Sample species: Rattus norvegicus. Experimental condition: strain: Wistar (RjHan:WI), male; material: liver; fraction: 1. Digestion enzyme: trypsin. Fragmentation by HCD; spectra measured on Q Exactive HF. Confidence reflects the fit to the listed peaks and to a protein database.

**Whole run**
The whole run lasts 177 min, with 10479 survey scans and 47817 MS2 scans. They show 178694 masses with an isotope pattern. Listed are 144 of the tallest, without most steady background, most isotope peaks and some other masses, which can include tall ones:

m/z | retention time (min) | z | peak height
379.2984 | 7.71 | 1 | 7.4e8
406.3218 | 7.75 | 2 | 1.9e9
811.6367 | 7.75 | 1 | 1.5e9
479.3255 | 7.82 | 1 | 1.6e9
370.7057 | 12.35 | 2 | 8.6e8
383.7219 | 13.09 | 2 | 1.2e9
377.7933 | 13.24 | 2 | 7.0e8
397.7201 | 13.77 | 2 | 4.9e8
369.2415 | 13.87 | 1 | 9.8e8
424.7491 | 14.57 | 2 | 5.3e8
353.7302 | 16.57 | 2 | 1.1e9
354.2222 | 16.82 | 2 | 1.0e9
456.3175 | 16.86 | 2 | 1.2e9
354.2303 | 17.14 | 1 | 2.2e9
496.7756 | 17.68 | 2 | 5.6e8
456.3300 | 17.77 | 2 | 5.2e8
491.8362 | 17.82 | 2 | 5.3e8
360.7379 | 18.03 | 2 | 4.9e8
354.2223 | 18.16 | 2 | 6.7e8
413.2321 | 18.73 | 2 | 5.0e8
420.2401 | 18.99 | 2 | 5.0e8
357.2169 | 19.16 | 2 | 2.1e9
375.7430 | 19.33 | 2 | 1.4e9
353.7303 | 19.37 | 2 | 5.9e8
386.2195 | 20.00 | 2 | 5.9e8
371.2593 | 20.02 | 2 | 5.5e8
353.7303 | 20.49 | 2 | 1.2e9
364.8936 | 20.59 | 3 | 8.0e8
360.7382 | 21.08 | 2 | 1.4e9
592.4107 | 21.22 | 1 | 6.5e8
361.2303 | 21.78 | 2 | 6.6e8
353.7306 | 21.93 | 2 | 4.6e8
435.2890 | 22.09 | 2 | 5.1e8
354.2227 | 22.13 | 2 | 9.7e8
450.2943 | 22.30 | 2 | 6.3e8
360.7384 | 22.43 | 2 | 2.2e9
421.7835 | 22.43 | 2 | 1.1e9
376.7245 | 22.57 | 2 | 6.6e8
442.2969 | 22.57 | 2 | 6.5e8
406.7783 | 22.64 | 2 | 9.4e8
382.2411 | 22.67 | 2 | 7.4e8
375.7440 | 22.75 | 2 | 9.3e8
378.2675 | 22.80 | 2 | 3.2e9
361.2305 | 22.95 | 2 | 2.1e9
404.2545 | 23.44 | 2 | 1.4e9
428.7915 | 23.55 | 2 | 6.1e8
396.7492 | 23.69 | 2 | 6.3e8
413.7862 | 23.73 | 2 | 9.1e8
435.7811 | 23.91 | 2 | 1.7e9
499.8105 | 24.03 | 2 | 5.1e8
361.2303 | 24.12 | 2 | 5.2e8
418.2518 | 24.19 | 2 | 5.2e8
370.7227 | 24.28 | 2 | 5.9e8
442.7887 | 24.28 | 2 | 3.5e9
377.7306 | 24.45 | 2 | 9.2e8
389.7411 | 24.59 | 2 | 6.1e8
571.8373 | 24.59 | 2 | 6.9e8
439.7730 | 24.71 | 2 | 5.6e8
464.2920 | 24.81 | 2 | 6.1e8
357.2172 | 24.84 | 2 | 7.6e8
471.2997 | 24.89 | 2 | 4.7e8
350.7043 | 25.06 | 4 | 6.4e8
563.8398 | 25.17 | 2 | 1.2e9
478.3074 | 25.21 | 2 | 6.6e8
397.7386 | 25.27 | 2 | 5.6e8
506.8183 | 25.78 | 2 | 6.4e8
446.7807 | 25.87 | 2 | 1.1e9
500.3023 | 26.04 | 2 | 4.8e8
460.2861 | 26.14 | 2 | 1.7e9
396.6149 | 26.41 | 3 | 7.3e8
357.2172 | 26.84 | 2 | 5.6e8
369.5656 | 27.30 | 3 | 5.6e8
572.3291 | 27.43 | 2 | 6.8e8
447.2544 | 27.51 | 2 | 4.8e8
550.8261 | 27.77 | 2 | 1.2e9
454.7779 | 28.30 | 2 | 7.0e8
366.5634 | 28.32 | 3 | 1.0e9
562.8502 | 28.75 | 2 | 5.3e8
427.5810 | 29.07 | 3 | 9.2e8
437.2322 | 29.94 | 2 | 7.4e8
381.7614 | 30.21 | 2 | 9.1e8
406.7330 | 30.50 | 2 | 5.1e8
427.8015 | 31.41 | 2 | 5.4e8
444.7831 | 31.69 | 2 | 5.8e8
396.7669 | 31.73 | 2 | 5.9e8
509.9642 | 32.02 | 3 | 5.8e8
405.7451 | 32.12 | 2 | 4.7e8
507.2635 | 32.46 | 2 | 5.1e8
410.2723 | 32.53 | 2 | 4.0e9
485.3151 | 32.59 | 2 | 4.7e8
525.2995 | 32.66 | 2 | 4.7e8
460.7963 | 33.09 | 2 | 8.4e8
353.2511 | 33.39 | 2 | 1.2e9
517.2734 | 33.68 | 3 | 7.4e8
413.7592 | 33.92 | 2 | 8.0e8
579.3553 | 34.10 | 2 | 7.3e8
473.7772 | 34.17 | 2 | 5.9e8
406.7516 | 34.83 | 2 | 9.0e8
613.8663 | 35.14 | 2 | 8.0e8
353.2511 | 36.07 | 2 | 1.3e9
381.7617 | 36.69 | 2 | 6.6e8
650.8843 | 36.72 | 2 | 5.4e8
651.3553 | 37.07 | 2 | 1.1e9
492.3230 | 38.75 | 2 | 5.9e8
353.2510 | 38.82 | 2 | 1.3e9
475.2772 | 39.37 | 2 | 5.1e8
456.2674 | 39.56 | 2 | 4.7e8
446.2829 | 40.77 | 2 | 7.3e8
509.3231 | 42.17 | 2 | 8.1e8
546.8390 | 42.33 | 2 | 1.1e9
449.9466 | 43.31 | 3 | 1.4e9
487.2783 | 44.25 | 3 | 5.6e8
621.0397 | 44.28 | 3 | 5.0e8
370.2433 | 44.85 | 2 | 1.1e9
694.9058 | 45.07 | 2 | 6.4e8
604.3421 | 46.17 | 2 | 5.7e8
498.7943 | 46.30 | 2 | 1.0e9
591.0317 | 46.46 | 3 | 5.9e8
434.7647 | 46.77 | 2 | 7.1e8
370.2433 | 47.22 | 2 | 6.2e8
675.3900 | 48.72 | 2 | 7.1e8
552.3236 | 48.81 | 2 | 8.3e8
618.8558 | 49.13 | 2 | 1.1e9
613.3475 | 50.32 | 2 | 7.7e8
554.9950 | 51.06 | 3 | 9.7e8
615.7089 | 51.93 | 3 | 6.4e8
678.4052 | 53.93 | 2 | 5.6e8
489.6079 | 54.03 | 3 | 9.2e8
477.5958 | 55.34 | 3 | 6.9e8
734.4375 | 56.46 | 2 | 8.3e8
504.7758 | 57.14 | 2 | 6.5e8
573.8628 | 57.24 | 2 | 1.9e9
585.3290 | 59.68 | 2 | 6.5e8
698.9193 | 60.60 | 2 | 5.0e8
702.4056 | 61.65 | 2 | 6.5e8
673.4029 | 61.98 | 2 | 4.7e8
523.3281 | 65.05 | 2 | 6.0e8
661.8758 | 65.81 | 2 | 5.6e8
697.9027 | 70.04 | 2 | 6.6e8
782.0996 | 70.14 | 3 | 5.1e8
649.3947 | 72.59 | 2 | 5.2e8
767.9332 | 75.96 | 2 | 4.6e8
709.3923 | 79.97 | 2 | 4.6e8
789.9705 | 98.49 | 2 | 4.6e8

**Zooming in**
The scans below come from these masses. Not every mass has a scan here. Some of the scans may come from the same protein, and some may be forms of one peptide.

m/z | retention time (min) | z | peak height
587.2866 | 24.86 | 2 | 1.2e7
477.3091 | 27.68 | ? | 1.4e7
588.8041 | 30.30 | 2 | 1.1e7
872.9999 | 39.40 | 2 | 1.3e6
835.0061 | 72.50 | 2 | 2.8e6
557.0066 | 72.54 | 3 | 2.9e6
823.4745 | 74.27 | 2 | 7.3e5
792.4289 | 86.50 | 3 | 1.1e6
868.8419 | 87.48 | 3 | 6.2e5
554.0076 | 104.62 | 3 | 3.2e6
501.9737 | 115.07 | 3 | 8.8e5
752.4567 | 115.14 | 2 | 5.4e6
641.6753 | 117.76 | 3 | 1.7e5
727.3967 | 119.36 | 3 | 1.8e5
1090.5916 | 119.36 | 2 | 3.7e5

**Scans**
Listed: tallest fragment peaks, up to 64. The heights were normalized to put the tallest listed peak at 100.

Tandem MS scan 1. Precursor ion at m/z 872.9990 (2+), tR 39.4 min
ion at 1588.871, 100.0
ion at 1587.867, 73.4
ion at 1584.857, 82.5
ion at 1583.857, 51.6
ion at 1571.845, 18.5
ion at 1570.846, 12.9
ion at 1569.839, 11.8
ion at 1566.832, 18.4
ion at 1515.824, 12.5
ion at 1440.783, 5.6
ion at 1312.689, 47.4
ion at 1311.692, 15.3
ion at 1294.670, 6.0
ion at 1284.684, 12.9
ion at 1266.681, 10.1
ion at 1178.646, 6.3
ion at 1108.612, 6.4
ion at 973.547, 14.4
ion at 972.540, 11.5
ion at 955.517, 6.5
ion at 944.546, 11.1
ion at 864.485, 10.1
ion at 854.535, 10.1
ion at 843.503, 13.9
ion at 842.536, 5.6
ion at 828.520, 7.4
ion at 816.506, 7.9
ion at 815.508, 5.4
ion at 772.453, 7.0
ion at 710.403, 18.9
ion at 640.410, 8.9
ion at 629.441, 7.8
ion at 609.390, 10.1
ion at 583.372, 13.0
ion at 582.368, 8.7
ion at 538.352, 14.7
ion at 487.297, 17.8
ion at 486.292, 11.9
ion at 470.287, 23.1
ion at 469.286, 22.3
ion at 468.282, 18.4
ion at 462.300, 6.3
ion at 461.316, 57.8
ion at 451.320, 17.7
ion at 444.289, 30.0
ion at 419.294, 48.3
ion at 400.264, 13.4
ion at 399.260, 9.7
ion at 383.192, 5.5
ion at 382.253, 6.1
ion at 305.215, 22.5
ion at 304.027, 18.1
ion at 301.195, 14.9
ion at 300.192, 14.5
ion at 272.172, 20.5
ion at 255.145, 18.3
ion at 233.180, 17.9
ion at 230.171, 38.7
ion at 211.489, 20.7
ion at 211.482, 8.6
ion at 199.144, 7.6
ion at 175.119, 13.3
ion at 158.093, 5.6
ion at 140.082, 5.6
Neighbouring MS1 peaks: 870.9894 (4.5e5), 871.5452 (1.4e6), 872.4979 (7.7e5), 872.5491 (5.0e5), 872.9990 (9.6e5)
Proposed peptides:
#1 (tmtpro)-RPVGEEYASK(tmtpro) as its M+1 isotope [0.90]
Protein: Haloacid dehalogenase-like hydrolase domain-containing protein 3 (Hdhd3, A6J7V3)
Marked peaks: intact tag at 305.22 | y1 at 451.32 | b1 at 461.32 | y2 at 538.35 | y3 at 609.39 | a3 at 629.44 | b3-17 at 640.41 | y4 at 772.45 | a5 at 815.51 | a5 M+1 at 816.51 | b5 at 843.50 | a6 at 944.55 | b6-17 at 955.52 | b6 at 972.54 | b6 M+1 at 973.55

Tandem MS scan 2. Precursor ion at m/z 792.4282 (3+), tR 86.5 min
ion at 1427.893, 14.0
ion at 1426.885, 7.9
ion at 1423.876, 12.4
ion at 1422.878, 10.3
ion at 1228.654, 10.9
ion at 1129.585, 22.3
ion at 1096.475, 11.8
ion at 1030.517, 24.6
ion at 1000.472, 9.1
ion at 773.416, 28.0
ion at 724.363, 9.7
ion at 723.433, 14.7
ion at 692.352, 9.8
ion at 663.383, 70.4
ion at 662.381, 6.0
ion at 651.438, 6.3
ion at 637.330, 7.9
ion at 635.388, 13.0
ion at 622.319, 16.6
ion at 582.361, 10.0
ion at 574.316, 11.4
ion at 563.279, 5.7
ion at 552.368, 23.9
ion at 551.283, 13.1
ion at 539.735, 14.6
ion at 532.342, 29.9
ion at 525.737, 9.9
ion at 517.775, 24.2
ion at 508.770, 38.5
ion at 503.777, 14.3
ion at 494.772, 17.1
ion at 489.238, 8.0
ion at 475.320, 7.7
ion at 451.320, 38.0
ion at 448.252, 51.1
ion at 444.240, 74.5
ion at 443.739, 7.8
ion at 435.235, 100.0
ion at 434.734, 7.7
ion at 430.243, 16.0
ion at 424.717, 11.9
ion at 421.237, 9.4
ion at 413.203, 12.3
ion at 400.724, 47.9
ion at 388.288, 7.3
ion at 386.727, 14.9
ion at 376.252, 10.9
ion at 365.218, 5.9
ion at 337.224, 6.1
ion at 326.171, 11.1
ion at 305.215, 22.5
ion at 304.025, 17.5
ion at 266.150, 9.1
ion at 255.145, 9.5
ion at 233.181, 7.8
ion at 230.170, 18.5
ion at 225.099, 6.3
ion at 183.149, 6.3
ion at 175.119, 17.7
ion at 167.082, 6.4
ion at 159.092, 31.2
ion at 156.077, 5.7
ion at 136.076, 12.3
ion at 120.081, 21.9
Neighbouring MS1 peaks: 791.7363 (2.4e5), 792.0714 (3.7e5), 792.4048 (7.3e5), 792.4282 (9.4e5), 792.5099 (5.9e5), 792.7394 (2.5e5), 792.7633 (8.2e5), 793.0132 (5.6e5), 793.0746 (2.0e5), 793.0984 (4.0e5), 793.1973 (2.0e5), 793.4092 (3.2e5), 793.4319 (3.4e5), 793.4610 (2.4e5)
Proposed peptides:
#1 (tmtpro)-AVGMHSFLVVGAEPLDSSVR [0.99]
Protein: Haloacid dehalogenase-like hydrolase domain-containing protein 3 (Hdhd3, A6J7V3)
Marked peaks: imm(F) at 120.08 | y1 at 175.12 | int HS at 225.10 | intact tag at 305.22 | int PLD at 326.17 | b1 at 376.25 | b5^2+ at 400.72 | int PLDS at 413.20 | y4-18 at 430.24 | b6-18^2+ at 435.24 | b6^2+ at 444.24 | y4 at 448.25 | b2 at 475.32 | b7-18^2+ at 508.77 | b7^2+ at 517.78 | b3 at 532.34 | y5 at 563.28 | b8^2+ at 574.32 | a4 at 635.39 | b4 at 663.38 | y7 at 773.42 | y10 at 1030.52 | y11 at 1129.59 | y12 at 1228.65

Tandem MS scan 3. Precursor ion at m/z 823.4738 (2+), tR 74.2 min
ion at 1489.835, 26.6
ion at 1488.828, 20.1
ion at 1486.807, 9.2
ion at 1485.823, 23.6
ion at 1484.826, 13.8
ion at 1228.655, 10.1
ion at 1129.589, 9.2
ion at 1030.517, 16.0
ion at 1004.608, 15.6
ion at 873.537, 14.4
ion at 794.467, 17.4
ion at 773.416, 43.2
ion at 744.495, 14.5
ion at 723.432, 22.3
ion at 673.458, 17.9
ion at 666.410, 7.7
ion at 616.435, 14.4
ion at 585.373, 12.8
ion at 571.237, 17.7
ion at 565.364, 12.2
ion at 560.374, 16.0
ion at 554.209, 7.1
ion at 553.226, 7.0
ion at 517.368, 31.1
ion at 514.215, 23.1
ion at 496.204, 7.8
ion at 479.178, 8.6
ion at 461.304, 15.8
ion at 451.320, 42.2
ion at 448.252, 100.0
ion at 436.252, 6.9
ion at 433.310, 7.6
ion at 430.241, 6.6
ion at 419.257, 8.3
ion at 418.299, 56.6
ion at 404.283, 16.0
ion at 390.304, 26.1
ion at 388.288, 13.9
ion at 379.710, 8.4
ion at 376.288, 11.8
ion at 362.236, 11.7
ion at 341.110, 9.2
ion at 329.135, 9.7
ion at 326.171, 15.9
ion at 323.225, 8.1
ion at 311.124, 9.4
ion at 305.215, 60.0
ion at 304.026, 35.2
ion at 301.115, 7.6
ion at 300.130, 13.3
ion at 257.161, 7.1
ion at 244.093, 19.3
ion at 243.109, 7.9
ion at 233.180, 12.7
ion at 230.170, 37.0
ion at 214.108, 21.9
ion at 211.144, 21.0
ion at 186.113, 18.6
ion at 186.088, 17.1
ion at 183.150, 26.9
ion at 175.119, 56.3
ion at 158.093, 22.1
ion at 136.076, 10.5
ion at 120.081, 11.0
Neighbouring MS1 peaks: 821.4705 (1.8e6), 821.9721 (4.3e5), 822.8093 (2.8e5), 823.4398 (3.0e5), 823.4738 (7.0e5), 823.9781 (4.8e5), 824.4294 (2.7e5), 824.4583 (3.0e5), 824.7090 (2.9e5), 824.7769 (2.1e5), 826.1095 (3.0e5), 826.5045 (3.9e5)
Against scan 2, this peptide measures about 729.33 Da lighter. Shared peaks include scan 2's y1, y4, y7, y10, y11 and y12.
Proposed peptides:
#1 (tmtpro)-LVVGAEPLDSSVR [0.99]
Protein: Haloacid dehalogenase-like hydrolase domain-containing protein 3 (Hdhd3, A6J7V3)
Marked peaks: y1-17 at 158.09 | y1 at 175.12 | y2-17 at 257.16 | intact tag at 305.22 | int PLD at 326.17 | a1 at 390.30 | b1 at 418.30 | y4-18 at 430.24 | y4 at 448.25 | b2 at 517.37 | b3 at 616.44 | b4 at 673.46 | b5 at 744.50 | y7 at 773.42 | b6 at 873.54 | y10 at 1030.52 | y11 at 1129.59 | y12 at 1228.66

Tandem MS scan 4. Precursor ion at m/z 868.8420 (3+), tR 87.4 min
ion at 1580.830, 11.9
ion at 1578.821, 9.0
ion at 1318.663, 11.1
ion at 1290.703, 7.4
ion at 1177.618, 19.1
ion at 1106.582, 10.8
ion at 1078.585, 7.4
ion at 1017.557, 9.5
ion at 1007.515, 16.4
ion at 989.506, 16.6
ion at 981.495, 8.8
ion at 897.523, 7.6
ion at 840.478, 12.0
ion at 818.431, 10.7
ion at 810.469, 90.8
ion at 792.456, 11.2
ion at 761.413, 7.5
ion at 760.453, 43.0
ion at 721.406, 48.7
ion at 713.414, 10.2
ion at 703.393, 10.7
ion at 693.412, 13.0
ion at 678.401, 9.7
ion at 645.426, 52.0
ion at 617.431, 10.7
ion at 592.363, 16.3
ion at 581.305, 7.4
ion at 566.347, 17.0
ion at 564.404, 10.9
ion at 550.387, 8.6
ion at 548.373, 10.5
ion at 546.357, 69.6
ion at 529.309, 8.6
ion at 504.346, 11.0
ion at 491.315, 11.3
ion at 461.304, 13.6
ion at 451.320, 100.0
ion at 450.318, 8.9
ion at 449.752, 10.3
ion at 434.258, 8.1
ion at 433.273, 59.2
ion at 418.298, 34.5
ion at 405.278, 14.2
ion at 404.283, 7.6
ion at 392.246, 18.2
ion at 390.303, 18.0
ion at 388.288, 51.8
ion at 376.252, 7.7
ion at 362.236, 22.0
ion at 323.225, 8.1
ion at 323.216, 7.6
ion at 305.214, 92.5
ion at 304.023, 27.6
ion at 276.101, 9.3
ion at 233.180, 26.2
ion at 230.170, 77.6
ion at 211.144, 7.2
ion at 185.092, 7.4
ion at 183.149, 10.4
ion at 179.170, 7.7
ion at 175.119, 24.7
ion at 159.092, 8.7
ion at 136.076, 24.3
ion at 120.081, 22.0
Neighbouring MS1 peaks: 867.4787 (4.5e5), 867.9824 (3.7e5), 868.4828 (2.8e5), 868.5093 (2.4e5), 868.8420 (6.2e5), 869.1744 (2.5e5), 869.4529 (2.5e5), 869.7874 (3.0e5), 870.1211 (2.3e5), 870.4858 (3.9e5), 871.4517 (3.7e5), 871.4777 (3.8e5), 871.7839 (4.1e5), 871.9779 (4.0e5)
Proposed peptides:
#1 (tmtpro)-GALVDC(cam)SVALAK(tmtpro)PFDK(tmtpro) as its M+1 isotope [0.99]
Protein: Glutamine--tRNA ligase (Qars1, Q66H61)
Marked peaks: imm(F) at 120.08 | intact tag at 305.21 | b1 at 362.24 | a2 at 405.28 | b2 at 433.27 | y1 at 451.32 | int AK(tmtpro) at 504.35 | b3 at 546.36 | y2 at 566.35 | a4 at 617.43 | b4 at 645.43 | y3 at 713.41 | b5 at 760.45 | y4-18 at 792.46 | y4 at 810.47 | b12^2+ at 897.52 | b7-18 at 989.51 | b7 at 1007.52 | a8 at 1078.59 | b8 at 1106.58 | b9 at 1177.62 | b10 at 1290.70

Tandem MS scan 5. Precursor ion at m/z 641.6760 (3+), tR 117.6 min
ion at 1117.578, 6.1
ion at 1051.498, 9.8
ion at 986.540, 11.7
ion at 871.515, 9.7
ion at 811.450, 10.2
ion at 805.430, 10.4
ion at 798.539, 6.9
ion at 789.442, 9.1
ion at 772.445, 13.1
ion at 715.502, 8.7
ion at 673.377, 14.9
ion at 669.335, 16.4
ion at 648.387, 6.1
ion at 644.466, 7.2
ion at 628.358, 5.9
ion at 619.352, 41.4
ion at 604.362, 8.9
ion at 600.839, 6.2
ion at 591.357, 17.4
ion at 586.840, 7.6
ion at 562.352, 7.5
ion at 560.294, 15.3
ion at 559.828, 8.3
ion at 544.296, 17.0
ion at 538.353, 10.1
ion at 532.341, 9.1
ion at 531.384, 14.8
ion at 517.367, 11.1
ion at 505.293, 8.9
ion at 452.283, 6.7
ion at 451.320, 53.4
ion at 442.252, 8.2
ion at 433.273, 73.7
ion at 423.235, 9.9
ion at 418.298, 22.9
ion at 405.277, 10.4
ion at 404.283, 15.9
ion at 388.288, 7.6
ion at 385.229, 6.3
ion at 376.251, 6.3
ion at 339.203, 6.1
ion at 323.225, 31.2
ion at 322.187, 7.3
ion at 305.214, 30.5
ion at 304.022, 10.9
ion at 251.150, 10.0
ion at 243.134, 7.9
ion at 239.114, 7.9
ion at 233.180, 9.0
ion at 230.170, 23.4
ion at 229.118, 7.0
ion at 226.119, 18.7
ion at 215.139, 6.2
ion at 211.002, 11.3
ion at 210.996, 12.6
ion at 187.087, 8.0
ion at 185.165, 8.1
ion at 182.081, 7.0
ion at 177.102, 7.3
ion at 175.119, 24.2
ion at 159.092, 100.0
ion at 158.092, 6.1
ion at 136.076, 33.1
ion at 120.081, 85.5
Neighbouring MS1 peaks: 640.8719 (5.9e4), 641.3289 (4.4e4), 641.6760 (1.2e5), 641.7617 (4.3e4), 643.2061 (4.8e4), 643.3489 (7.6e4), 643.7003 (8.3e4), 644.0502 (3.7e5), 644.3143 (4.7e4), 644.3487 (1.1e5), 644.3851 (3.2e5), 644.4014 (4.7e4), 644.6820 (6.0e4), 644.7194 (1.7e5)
Proposed peptides:
#1 (tmtpro)-QWWMDVVLHTFR as its M+1 isotope [0.99]
Protein: Haloacid dehalogenase-like hydrolase domain-containing protein 3 (Hdhd3, A6J7V3)
Marked peaks: imm(F) at 120.08 | y1-17 at 158.09 | imm(W) at 159.09 | y1 at 175.12 | int HT at 239.11 | int LH at 251.15 | intact tag at 305.21 | y2 at 322.19 | a1 at 405.28 | y3 at 423.24 | b1 at 433.27 | y4 at 560.29 | a2 at 591.36 | b2 at 619.35 | y5 at 673.38 | y6 at 772.45 | b3 at 805.43 | y7 at 871.52 | y8 at 986.54 | b5 at 1051.50 | y9 at 1117.58

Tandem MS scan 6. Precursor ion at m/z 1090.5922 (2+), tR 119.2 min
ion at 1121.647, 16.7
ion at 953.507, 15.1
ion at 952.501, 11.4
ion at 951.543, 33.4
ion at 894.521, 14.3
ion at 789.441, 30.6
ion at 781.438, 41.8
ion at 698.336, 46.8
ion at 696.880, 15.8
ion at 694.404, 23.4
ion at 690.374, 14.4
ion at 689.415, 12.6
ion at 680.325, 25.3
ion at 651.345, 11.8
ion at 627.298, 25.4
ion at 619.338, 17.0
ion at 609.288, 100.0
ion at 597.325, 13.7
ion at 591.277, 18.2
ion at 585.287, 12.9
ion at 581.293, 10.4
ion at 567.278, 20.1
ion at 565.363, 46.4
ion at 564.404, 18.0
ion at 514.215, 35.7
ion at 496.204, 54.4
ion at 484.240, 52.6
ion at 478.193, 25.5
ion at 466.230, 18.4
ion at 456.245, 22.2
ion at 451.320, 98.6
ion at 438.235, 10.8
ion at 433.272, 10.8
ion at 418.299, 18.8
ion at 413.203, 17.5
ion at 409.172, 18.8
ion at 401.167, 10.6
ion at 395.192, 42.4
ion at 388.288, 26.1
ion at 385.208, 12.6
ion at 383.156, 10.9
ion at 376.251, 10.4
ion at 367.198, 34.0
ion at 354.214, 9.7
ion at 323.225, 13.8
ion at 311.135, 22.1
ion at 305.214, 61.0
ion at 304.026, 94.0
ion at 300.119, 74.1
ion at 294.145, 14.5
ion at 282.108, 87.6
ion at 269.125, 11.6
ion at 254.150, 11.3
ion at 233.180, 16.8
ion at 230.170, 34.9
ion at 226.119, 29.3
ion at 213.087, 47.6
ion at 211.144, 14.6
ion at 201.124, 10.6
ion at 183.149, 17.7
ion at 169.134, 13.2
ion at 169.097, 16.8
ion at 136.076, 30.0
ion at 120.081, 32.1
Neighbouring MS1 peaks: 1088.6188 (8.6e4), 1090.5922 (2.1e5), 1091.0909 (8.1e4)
Proposed peptides:
#1 (ac)-ATPDSLALFTGLGLSENK(tmtpro) [0.99]
Protein: Glutamine--tRNA ligase (Qars1, Q66H61)
Marked peaks: imm(F) at 120.08 | int PDS-18 at 282.11 | b3-18 at 294.15 | int PDS at 300.12 | intact tag at 305.21 | int TPDS at 401.17 | b4-18 at 409.17 | int PDSL at 413.20 | y1 at 451.32 | int PDSLA at 484.24 | b5-18 at 496.20 | b5 at 514.22 | y2 at 565.36 | int PDSLAL at 597.33 | b6-18 at 609.29 | b6 at 627.30 | b7-18 at 680.33 | y3 at 694.40 | b7 at 698.34 | y4 at 781.44 | y5 at 894.52 | y6 at 951.54 | y8 at 1121.65

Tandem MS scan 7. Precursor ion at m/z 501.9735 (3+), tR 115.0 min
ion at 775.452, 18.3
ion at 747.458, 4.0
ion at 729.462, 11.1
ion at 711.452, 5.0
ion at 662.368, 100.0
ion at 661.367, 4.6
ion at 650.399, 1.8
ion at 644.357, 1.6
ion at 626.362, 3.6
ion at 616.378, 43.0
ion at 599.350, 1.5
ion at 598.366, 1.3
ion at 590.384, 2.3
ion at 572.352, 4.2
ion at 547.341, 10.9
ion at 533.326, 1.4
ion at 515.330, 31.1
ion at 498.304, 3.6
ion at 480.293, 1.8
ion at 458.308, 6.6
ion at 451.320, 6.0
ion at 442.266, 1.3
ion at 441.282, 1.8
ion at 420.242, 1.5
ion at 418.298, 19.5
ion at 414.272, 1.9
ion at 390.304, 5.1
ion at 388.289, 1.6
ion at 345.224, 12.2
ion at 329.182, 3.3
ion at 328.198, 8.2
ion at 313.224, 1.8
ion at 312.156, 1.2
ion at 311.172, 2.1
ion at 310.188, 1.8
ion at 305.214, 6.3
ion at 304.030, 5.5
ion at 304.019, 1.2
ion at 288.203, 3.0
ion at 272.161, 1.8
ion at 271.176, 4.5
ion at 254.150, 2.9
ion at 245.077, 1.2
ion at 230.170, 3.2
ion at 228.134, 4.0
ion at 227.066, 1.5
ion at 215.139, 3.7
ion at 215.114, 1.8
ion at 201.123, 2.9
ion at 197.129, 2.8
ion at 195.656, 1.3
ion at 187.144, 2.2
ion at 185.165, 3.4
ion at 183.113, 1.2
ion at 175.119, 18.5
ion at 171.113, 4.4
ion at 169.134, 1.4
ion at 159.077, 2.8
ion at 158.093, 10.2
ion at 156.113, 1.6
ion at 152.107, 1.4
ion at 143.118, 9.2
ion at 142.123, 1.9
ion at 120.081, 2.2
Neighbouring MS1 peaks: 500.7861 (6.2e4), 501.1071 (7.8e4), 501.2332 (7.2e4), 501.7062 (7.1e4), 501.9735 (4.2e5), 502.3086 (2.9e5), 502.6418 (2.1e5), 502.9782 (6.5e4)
Proposed peptides:
#1 (tmtpro)-LEDILTGLGLR [0.99]
Protein: Haloacid dehalogenase-like hydrolase domain-containing protein 3 (Hdhd3, A6J7V3)
Marked peaks: int GL-28 at 143.12 | y1-17 at 158.09 | int TG at 159.08 | int GL at 171.11 | y1 at 175.12 | int LT-28 at 187.14 | int LT-18 at 197.13 | int LT at 215.14 | int ED-18 at 227.07 | int GLG at 228.13 | int ED at 245.08 | int LTG-18 at 254.15 | y2-17 at 271.18 | int LTG at 272.16 | y2 at 288.20 | intact tag at 305.21 | y3-17 at 328.20 | int TGLG at 329.18 | y3 at 345.22 | a1 at 390.30 | b1 at 418.30 | y4-17 at 441.28 | y4 at 458.31 | y5-17 at 498.30 | y5 at 515.33 | b2 at 547.34 | y6-18 at 598.37 | y6-17 at 599.35 | y6 at 616.38 | b3-18 at 644.36 | b3 at 662.37 | y7-18 at 711.45 | y7 at 729.46 | a4 at 747.46 | b4 at 775.45

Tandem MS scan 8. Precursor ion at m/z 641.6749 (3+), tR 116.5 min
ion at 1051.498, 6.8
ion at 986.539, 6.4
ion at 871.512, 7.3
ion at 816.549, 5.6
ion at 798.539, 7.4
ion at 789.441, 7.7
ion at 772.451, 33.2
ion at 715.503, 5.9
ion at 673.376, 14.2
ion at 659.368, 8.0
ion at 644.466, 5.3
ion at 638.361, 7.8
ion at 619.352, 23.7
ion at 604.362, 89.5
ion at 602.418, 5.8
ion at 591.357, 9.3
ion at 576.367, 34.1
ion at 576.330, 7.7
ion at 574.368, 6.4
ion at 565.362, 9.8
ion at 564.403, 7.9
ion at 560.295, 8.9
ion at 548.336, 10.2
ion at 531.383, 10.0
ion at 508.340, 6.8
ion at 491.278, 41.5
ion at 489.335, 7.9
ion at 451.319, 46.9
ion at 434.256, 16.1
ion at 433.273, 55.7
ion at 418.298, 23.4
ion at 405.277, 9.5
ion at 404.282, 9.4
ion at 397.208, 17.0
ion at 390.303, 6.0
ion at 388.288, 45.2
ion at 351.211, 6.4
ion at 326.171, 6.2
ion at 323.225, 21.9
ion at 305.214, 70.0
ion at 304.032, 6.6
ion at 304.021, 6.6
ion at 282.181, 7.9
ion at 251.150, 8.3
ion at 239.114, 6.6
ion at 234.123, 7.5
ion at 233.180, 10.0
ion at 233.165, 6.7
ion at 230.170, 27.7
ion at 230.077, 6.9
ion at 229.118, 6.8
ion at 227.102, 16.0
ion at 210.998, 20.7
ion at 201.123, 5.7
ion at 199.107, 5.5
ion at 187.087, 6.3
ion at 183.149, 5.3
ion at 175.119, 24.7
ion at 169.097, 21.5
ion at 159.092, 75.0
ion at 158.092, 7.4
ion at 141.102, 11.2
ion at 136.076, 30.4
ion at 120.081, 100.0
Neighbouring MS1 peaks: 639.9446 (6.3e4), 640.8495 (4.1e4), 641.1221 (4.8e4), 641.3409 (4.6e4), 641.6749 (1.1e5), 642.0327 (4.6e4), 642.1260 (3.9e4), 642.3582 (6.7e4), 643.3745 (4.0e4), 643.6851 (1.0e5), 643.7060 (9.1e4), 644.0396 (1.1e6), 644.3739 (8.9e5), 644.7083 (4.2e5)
Proposed peptides:
#1 (tmtpro)-QWWMDVVLHTFR as its M+1 isotope [0.99]
Protein: Haloacid dehalogenase-like hydrolase domain-containing protein 3 (Hdhd3, A6J7V3)
Marked peaks: imm(F) at 120.08 | y1-17 at 158.09 | imm(W) at 159.09 | y1 at 175.12 | intact tag at 305.21 | a1 at 405.28 | b1 at 433.27 | y4 at 560.30 | a2 at 591.36 | b2 at 619.35 | y5 at 673.38 | y6 at 772.45 | y7 at 871.51 | y8 at 986.54 | b5 at 1051.50

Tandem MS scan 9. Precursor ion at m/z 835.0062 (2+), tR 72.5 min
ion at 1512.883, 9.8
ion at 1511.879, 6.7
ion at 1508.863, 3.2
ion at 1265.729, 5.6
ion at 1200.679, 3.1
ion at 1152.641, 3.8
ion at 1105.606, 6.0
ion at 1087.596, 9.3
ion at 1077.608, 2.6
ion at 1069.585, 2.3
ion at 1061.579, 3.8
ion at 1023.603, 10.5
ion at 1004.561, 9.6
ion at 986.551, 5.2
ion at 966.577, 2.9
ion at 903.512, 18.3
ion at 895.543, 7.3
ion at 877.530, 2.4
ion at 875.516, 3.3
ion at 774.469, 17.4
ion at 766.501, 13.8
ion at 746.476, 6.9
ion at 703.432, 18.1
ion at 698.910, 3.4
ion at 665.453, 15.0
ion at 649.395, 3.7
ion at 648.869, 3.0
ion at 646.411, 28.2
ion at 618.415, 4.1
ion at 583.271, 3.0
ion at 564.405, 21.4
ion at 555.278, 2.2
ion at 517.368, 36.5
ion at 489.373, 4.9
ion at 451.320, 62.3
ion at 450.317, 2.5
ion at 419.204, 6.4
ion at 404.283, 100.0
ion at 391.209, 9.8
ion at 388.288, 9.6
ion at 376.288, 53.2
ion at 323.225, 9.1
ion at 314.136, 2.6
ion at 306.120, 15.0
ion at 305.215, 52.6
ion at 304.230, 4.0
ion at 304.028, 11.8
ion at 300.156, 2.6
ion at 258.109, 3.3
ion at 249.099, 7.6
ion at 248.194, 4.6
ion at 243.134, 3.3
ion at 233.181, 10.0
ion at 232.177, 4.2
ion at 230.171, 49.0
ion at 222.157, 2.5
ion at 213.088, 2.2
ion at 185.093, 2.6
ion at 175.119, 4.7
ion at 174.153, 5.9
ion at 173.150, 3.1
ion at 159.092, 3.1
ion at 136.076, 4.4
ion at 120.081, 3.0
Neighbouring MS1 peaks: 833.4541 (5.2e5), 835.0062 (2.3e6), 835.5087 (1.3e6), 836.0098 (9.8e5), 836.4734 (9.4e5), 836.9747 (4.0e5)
Proposed peptides:
#1 (tmtpro)-VLEGAETTLK(tmtpro) [0.99]
Protein: Haloacid dehalogenase-like hydrolase domain-containing protein 3 (Hdhd3, A6J7V3)
Marked peaks: int LE at 243.13 | int EGA at 258.11 | int LEG at 300.16 | intact tag at 305.22 | a1 at 376.29 | b1 at 404.28 | y1 at 451.32 | a2 at 489.37 | b2 at 517.37 | y2 at 564.41 | a3 at 618.42 | b3 at 646.41 | y3 at 665.45 | b4 at 703.43 | a5 at 746.48 | y4 at 766.50 | b5 at 774.47 | a6 at 875.52 | y5-18 at 877.53 | y5 at 895.54 | b6 at 903.51 | y6 at 966.58 | b7-18 at 986.55 | b7 at 1004.56 | y7 at 1023.60 | a8 at 1077.61 | b8-18 at 1087.60 | b8 at 1105.61 | y8 at 1152.64 | b9-18 at 1200.68 | y9 at 1265.73

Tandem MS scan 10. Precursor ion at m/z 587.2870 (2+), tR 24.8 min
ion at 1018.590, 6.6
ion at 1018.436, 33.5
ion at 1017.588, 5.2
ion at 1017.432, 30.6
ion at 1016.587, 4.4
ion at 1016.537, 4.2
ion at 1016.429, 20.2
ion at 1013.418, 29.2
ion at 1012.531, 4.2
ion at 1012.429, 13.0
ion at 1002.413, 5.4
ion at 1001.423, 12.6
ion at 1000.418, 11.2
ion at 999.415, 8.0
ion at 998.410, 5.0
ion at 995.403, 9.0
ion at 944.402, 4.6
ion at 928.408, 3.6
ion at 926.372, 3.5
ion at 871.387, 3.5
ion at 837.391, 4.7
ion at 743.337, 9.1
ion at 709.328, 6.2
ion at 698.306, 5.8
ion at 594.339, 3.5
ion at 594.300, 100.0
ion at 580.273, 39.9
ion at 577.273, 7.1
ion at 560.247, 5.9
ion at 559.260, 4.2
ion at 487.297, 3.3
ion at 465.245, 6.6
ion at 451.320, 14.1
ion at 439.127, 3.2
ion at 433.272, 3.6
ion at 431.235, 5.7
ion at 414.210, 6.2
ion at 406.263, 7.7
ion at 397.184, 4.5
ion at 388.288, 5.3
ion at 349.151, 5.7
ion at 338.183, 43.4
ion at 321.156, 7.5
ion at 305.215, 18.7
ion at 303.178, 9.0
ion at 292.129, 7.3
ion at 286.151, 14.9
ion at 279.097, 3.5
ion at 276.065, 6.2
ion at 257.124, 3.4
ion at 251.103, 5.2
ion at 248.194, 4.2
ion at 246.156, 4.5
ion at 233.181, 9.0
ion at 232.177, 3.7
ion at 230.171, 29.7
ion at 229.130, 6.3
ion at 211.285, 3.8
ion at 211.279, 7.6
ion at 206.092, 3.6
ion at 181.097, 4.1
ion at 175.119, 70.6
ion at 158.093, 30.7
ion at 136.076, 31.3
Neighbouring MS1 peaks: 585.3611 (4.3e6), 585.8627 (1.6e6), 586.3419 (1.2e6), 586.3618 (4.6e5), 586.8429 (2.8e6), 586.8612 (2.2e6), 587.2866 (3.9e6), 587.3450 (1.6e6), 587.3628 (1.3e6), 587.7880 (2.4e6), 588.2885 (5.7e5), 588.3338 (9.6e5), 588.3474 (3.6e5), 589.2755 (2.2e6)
Proposed peptides:
#1 (tmtpro)-C(cam)DYQGAR [0.99]
Protein: Haloacid dehalogenase-like hydrolase domain-containing protein 3 (Hdhd3, A6J7V3)
Marked peaks: imm(Y) at 136.08 | y1-17 at 158.09 | y1 at 175.12 | y2-17 at 229.13 | y2 at 246.16 | int DY-28 at 251.10 | int QGA at 257.12 | int DY at 279.10 | y3-17 at 286.15 | int YQ at 292.13 | y3 at 303.18 | intact tag at 305.22 | int YQG at 349.15 | y4-17 at 414.21 | y4 at 431.24 | b1 at 465.25 | y5-17 at 577.27 | b2 at 580.27 | y5 at 594.30 | y6 at 709.33 | b3 at 743.34 | b4 at 871.39 | b5 at 928.41

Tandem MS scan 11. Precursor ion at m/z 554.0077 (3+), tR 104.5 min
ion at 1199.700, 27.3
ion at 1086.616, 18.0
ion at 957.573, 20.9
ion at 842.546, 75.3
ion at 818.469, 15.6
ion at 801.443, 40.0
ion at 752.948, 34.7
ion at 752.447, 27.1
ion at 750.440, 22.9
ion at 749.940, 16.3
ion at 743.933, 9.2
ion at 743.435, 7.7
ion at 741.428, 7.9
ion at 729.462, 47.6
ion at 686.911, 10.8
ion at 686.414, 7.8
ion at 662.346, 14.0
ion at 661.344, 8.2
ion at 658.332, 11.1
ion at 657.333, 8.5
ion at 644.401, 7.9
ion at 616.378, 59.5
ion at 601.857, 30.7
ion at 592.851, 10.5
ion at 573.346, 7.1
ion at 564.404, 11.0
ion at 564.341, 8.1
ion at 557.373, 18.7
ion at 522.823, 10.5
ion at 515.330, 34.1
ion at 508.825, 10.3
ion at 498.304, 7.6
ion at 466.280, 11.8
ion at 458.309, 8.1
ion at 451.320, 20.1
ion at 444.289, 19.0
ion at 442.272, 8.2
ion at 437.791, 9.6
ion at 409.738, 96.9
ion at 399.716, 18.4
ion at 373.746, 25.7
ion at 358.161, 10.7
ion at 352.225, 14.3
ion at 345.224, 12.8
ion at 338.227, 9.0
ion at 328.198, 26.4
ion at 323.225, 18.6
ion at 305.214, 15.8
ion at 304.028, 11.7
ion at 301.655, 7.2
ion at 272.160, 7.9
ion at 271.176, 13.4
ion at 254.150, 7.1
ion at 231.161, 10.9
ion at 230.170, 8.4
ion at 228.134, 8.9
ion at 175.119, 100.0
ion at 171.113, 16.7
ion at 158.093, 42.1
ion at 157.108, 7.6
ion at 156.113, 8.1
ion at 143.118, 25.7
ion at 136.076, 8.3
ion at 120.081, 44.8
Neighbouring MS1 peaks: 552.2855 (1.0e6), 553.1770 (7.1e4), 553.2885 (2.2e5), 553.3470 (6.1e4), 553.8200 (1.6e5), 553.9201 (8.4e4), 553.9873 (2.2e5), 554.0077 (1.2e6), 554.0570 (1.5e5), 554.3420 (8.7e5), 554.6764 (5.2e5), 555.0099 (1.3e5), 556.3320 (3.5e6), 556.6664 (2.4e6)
Relative to scan 7, this peptide measures about 156.10 Da heavier. Recurring here: scan 7's y1, y3, y4, y5, y6 and y7. Moved by the same mass: that scan's b3 to 818.47 (b4 here).
Proposed peptides:
#1 (tmtpro)-RLEDILTGLGLR [0.99]
Protein: Haloacid dehalogenase-like hydrolase domain-containing protein 3 (Hdhd3, A6J7V3)
Marked peaks: int GL-28 at 143.12 | y1-18 at 157.11 | y1-17 at 158.09 | int GL at 171.11 | y1 at 175.12 | int GLG at 228.13 | b1^2+ at 231.16 | int LTG-18 at 254.15 | y2-17 at 271.18 | int LTG at 272.16 | intact tag at 305.21 | y3-17 at 328.20 | y3 at 345.22 | b3^2+ at 352.23 | int LED at 358.16 | b4^2+ at 409.74 | y4 at 458.31 | b5^2+ at 466.28 | y5-17 at 498.30 | y5 at 515.33 | b6^2+ at 522.82 | b2-17 at 557.37 | b7-18^2+ at 564.34 | b7^2+ at 573.35 | b8-18^2+ at 592.85 | b8^2+ at 601.86 | y6 at 616.38 | b3-17 at 686.41 | b10^2+ at 686.91 | y7 at 729.46 | b4-17 at 801.44 | b4 at 818.47 | y8 at 842.55 | y9 at 957.57 | y10 at 1086.62 | y11 at 1199.70

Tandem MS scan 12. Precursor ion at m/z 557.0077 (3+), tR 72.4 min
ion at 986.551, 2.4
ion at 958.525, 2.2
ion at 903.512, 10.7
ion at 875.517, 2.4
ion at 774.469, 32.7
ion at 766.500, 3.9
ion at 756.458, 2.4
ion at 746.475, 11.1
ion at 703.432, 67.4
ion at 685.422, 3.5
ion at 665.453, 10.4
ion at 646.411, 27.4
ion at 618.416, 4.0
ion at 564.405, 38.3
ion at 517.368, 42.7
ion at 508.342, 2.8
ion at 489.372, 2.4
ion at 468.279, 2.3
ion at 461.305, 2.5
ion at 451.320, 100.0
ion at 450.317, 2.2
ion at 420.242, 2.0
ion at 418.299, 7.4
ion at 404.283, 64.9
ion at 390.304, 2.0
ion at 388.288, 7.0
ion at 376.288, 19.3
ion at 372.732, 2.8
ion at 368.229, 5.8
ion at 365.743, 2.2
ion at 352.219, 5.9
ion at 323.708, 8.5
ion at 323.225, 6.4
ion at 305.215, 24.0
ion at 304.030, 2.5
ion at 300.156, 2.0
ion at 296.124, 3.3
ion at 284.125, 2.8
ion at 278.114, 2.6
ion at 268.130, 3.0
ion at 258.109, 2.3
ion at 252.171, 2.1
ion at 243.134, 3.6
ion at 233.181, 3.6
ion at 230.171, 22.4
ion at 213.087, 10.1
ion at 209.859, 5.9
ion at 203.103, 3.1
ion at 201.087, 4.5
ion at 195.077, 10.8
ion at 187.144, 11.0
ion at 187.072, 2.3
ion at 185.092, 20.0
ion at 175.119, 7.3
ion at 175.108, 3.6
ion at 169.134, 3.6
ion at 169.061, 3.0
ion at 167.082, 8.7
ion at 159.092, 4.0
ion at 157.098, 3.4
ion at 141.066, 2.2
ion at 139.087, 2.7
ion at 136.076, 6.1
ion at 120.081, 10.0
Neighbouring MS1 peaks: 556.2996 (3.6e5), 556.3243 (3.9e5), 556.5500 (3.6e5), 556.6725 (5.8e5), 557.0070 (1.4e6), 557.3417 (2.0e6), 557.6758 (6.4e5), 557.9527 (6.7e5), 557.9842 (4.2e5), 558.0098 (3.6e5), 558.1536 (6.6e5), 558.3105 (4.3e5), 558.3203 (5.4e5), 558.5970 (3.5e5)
Same neutral mass as scan 9, in a different charge state and at about the same time. Recurring here: that scan's b3, b4, b5, b6, y1, y2, y3 and y4.
Proposed peptides:
#1 (tmtpro)-VLEGAETTLK(tmtpro) [0.99]
Protein: Haloacid dehalogenase-like hydrolase domain-containing protein 3 (Hdhd3, A6J7V3)
Marked peaks: int EG-18 at 169.06 | int TT-28 at 175.11 | int TT-18 at 185.09 | int EG at 187.07 | int AE at 201.09 | int TT at 203.10 | int LE at 243.13 | int EGA at 258.11 | int LEG at 300.16 | intact tag at 305.22 | a1 at 376.29 | b1 at 404.28 | y1 at 451.32 | a2 at 489.37 | b2 at 517.37 | y2 at 564.41 | a3 at 618.42 | b3 at 646.41 | y3 at 665.45 | b4-18 at 685.42 | b4 at 703.43 | a5 at 746.48 | b5-18 at 756.46 | y4 at 766.50 | b5 at 774.47 | a6 at 875.52 | b6 at 903.51 | b7-18 at 986.55

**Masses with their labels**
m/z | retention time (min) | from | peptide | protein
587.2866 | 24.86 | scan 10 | (tmtpro)-C(cam)DYQGAR | Hdhd3
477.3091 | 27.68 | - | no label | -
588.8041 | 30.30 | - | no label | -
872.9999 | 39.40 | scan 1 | (tmtpro)-RPVGEEYASK(tmtpro) as its M+1 isotope | Hdhd3
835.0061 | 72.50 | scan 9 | (tmtpro)-VLEGAETTLK(tmtpro) | Hdhd3
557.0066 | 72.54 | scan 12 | (tmtpro)-VLEGAETTLK(tmtpro) | Hdhd3
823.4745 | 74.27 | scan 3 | (tmtpro)-LVVGAEPLDSSVR | Hdhd3
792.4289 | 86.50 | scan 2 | (tmtpro)-AVGMHSFLVVGAEPLDSSVR | Hdhd3
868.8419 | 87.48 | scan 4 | (tmtpro)-GALVDC(cam)SVALAK(tmtpro)PFDK(tmtpro) as its M+1 isotope | Qars1
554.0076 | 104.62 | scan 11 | (tmtpro)-RLEDILTGLGLR | Hdhd3
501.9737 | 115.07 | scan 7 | (tmtpro)-LEDILTGLGLR | Hdhd3
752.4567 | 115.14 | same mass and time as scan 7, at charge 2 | (tmtpro)-LEDILTGLGLR | Hdhd3
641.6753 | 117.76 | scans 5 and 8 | (tmtpro)-QWWMDVVLHTFR as its M+1 isotope | Hdhd3
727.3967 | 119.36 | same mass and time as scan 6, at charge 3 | (ac)-ATPDSLALFTGLGLSENK(tmtpro) | Qars1
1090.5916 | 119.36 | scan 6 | (ac)-ATPDSLALFTGLGLSENK(tmtpro) | Qars1

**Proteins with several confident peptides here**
- Scans 1, 2, 3, 5, 7, 8, 9, 10, 11 and 12: 8 peptides of Haloacid dehalogenase-like hydrolase domain-containing protein 3 (Hdhd3, A6J7V3). These scans cover residues 23-32, 73-84, 113-122, 140-151 and 196-222 of its 251 residues.
- Scans 4 and 6: 2 peptides of Glutamine--tRNA ligase (Qars1, Q66H61). These scans cover residues 2-19 and 725-740 of its 775 residues.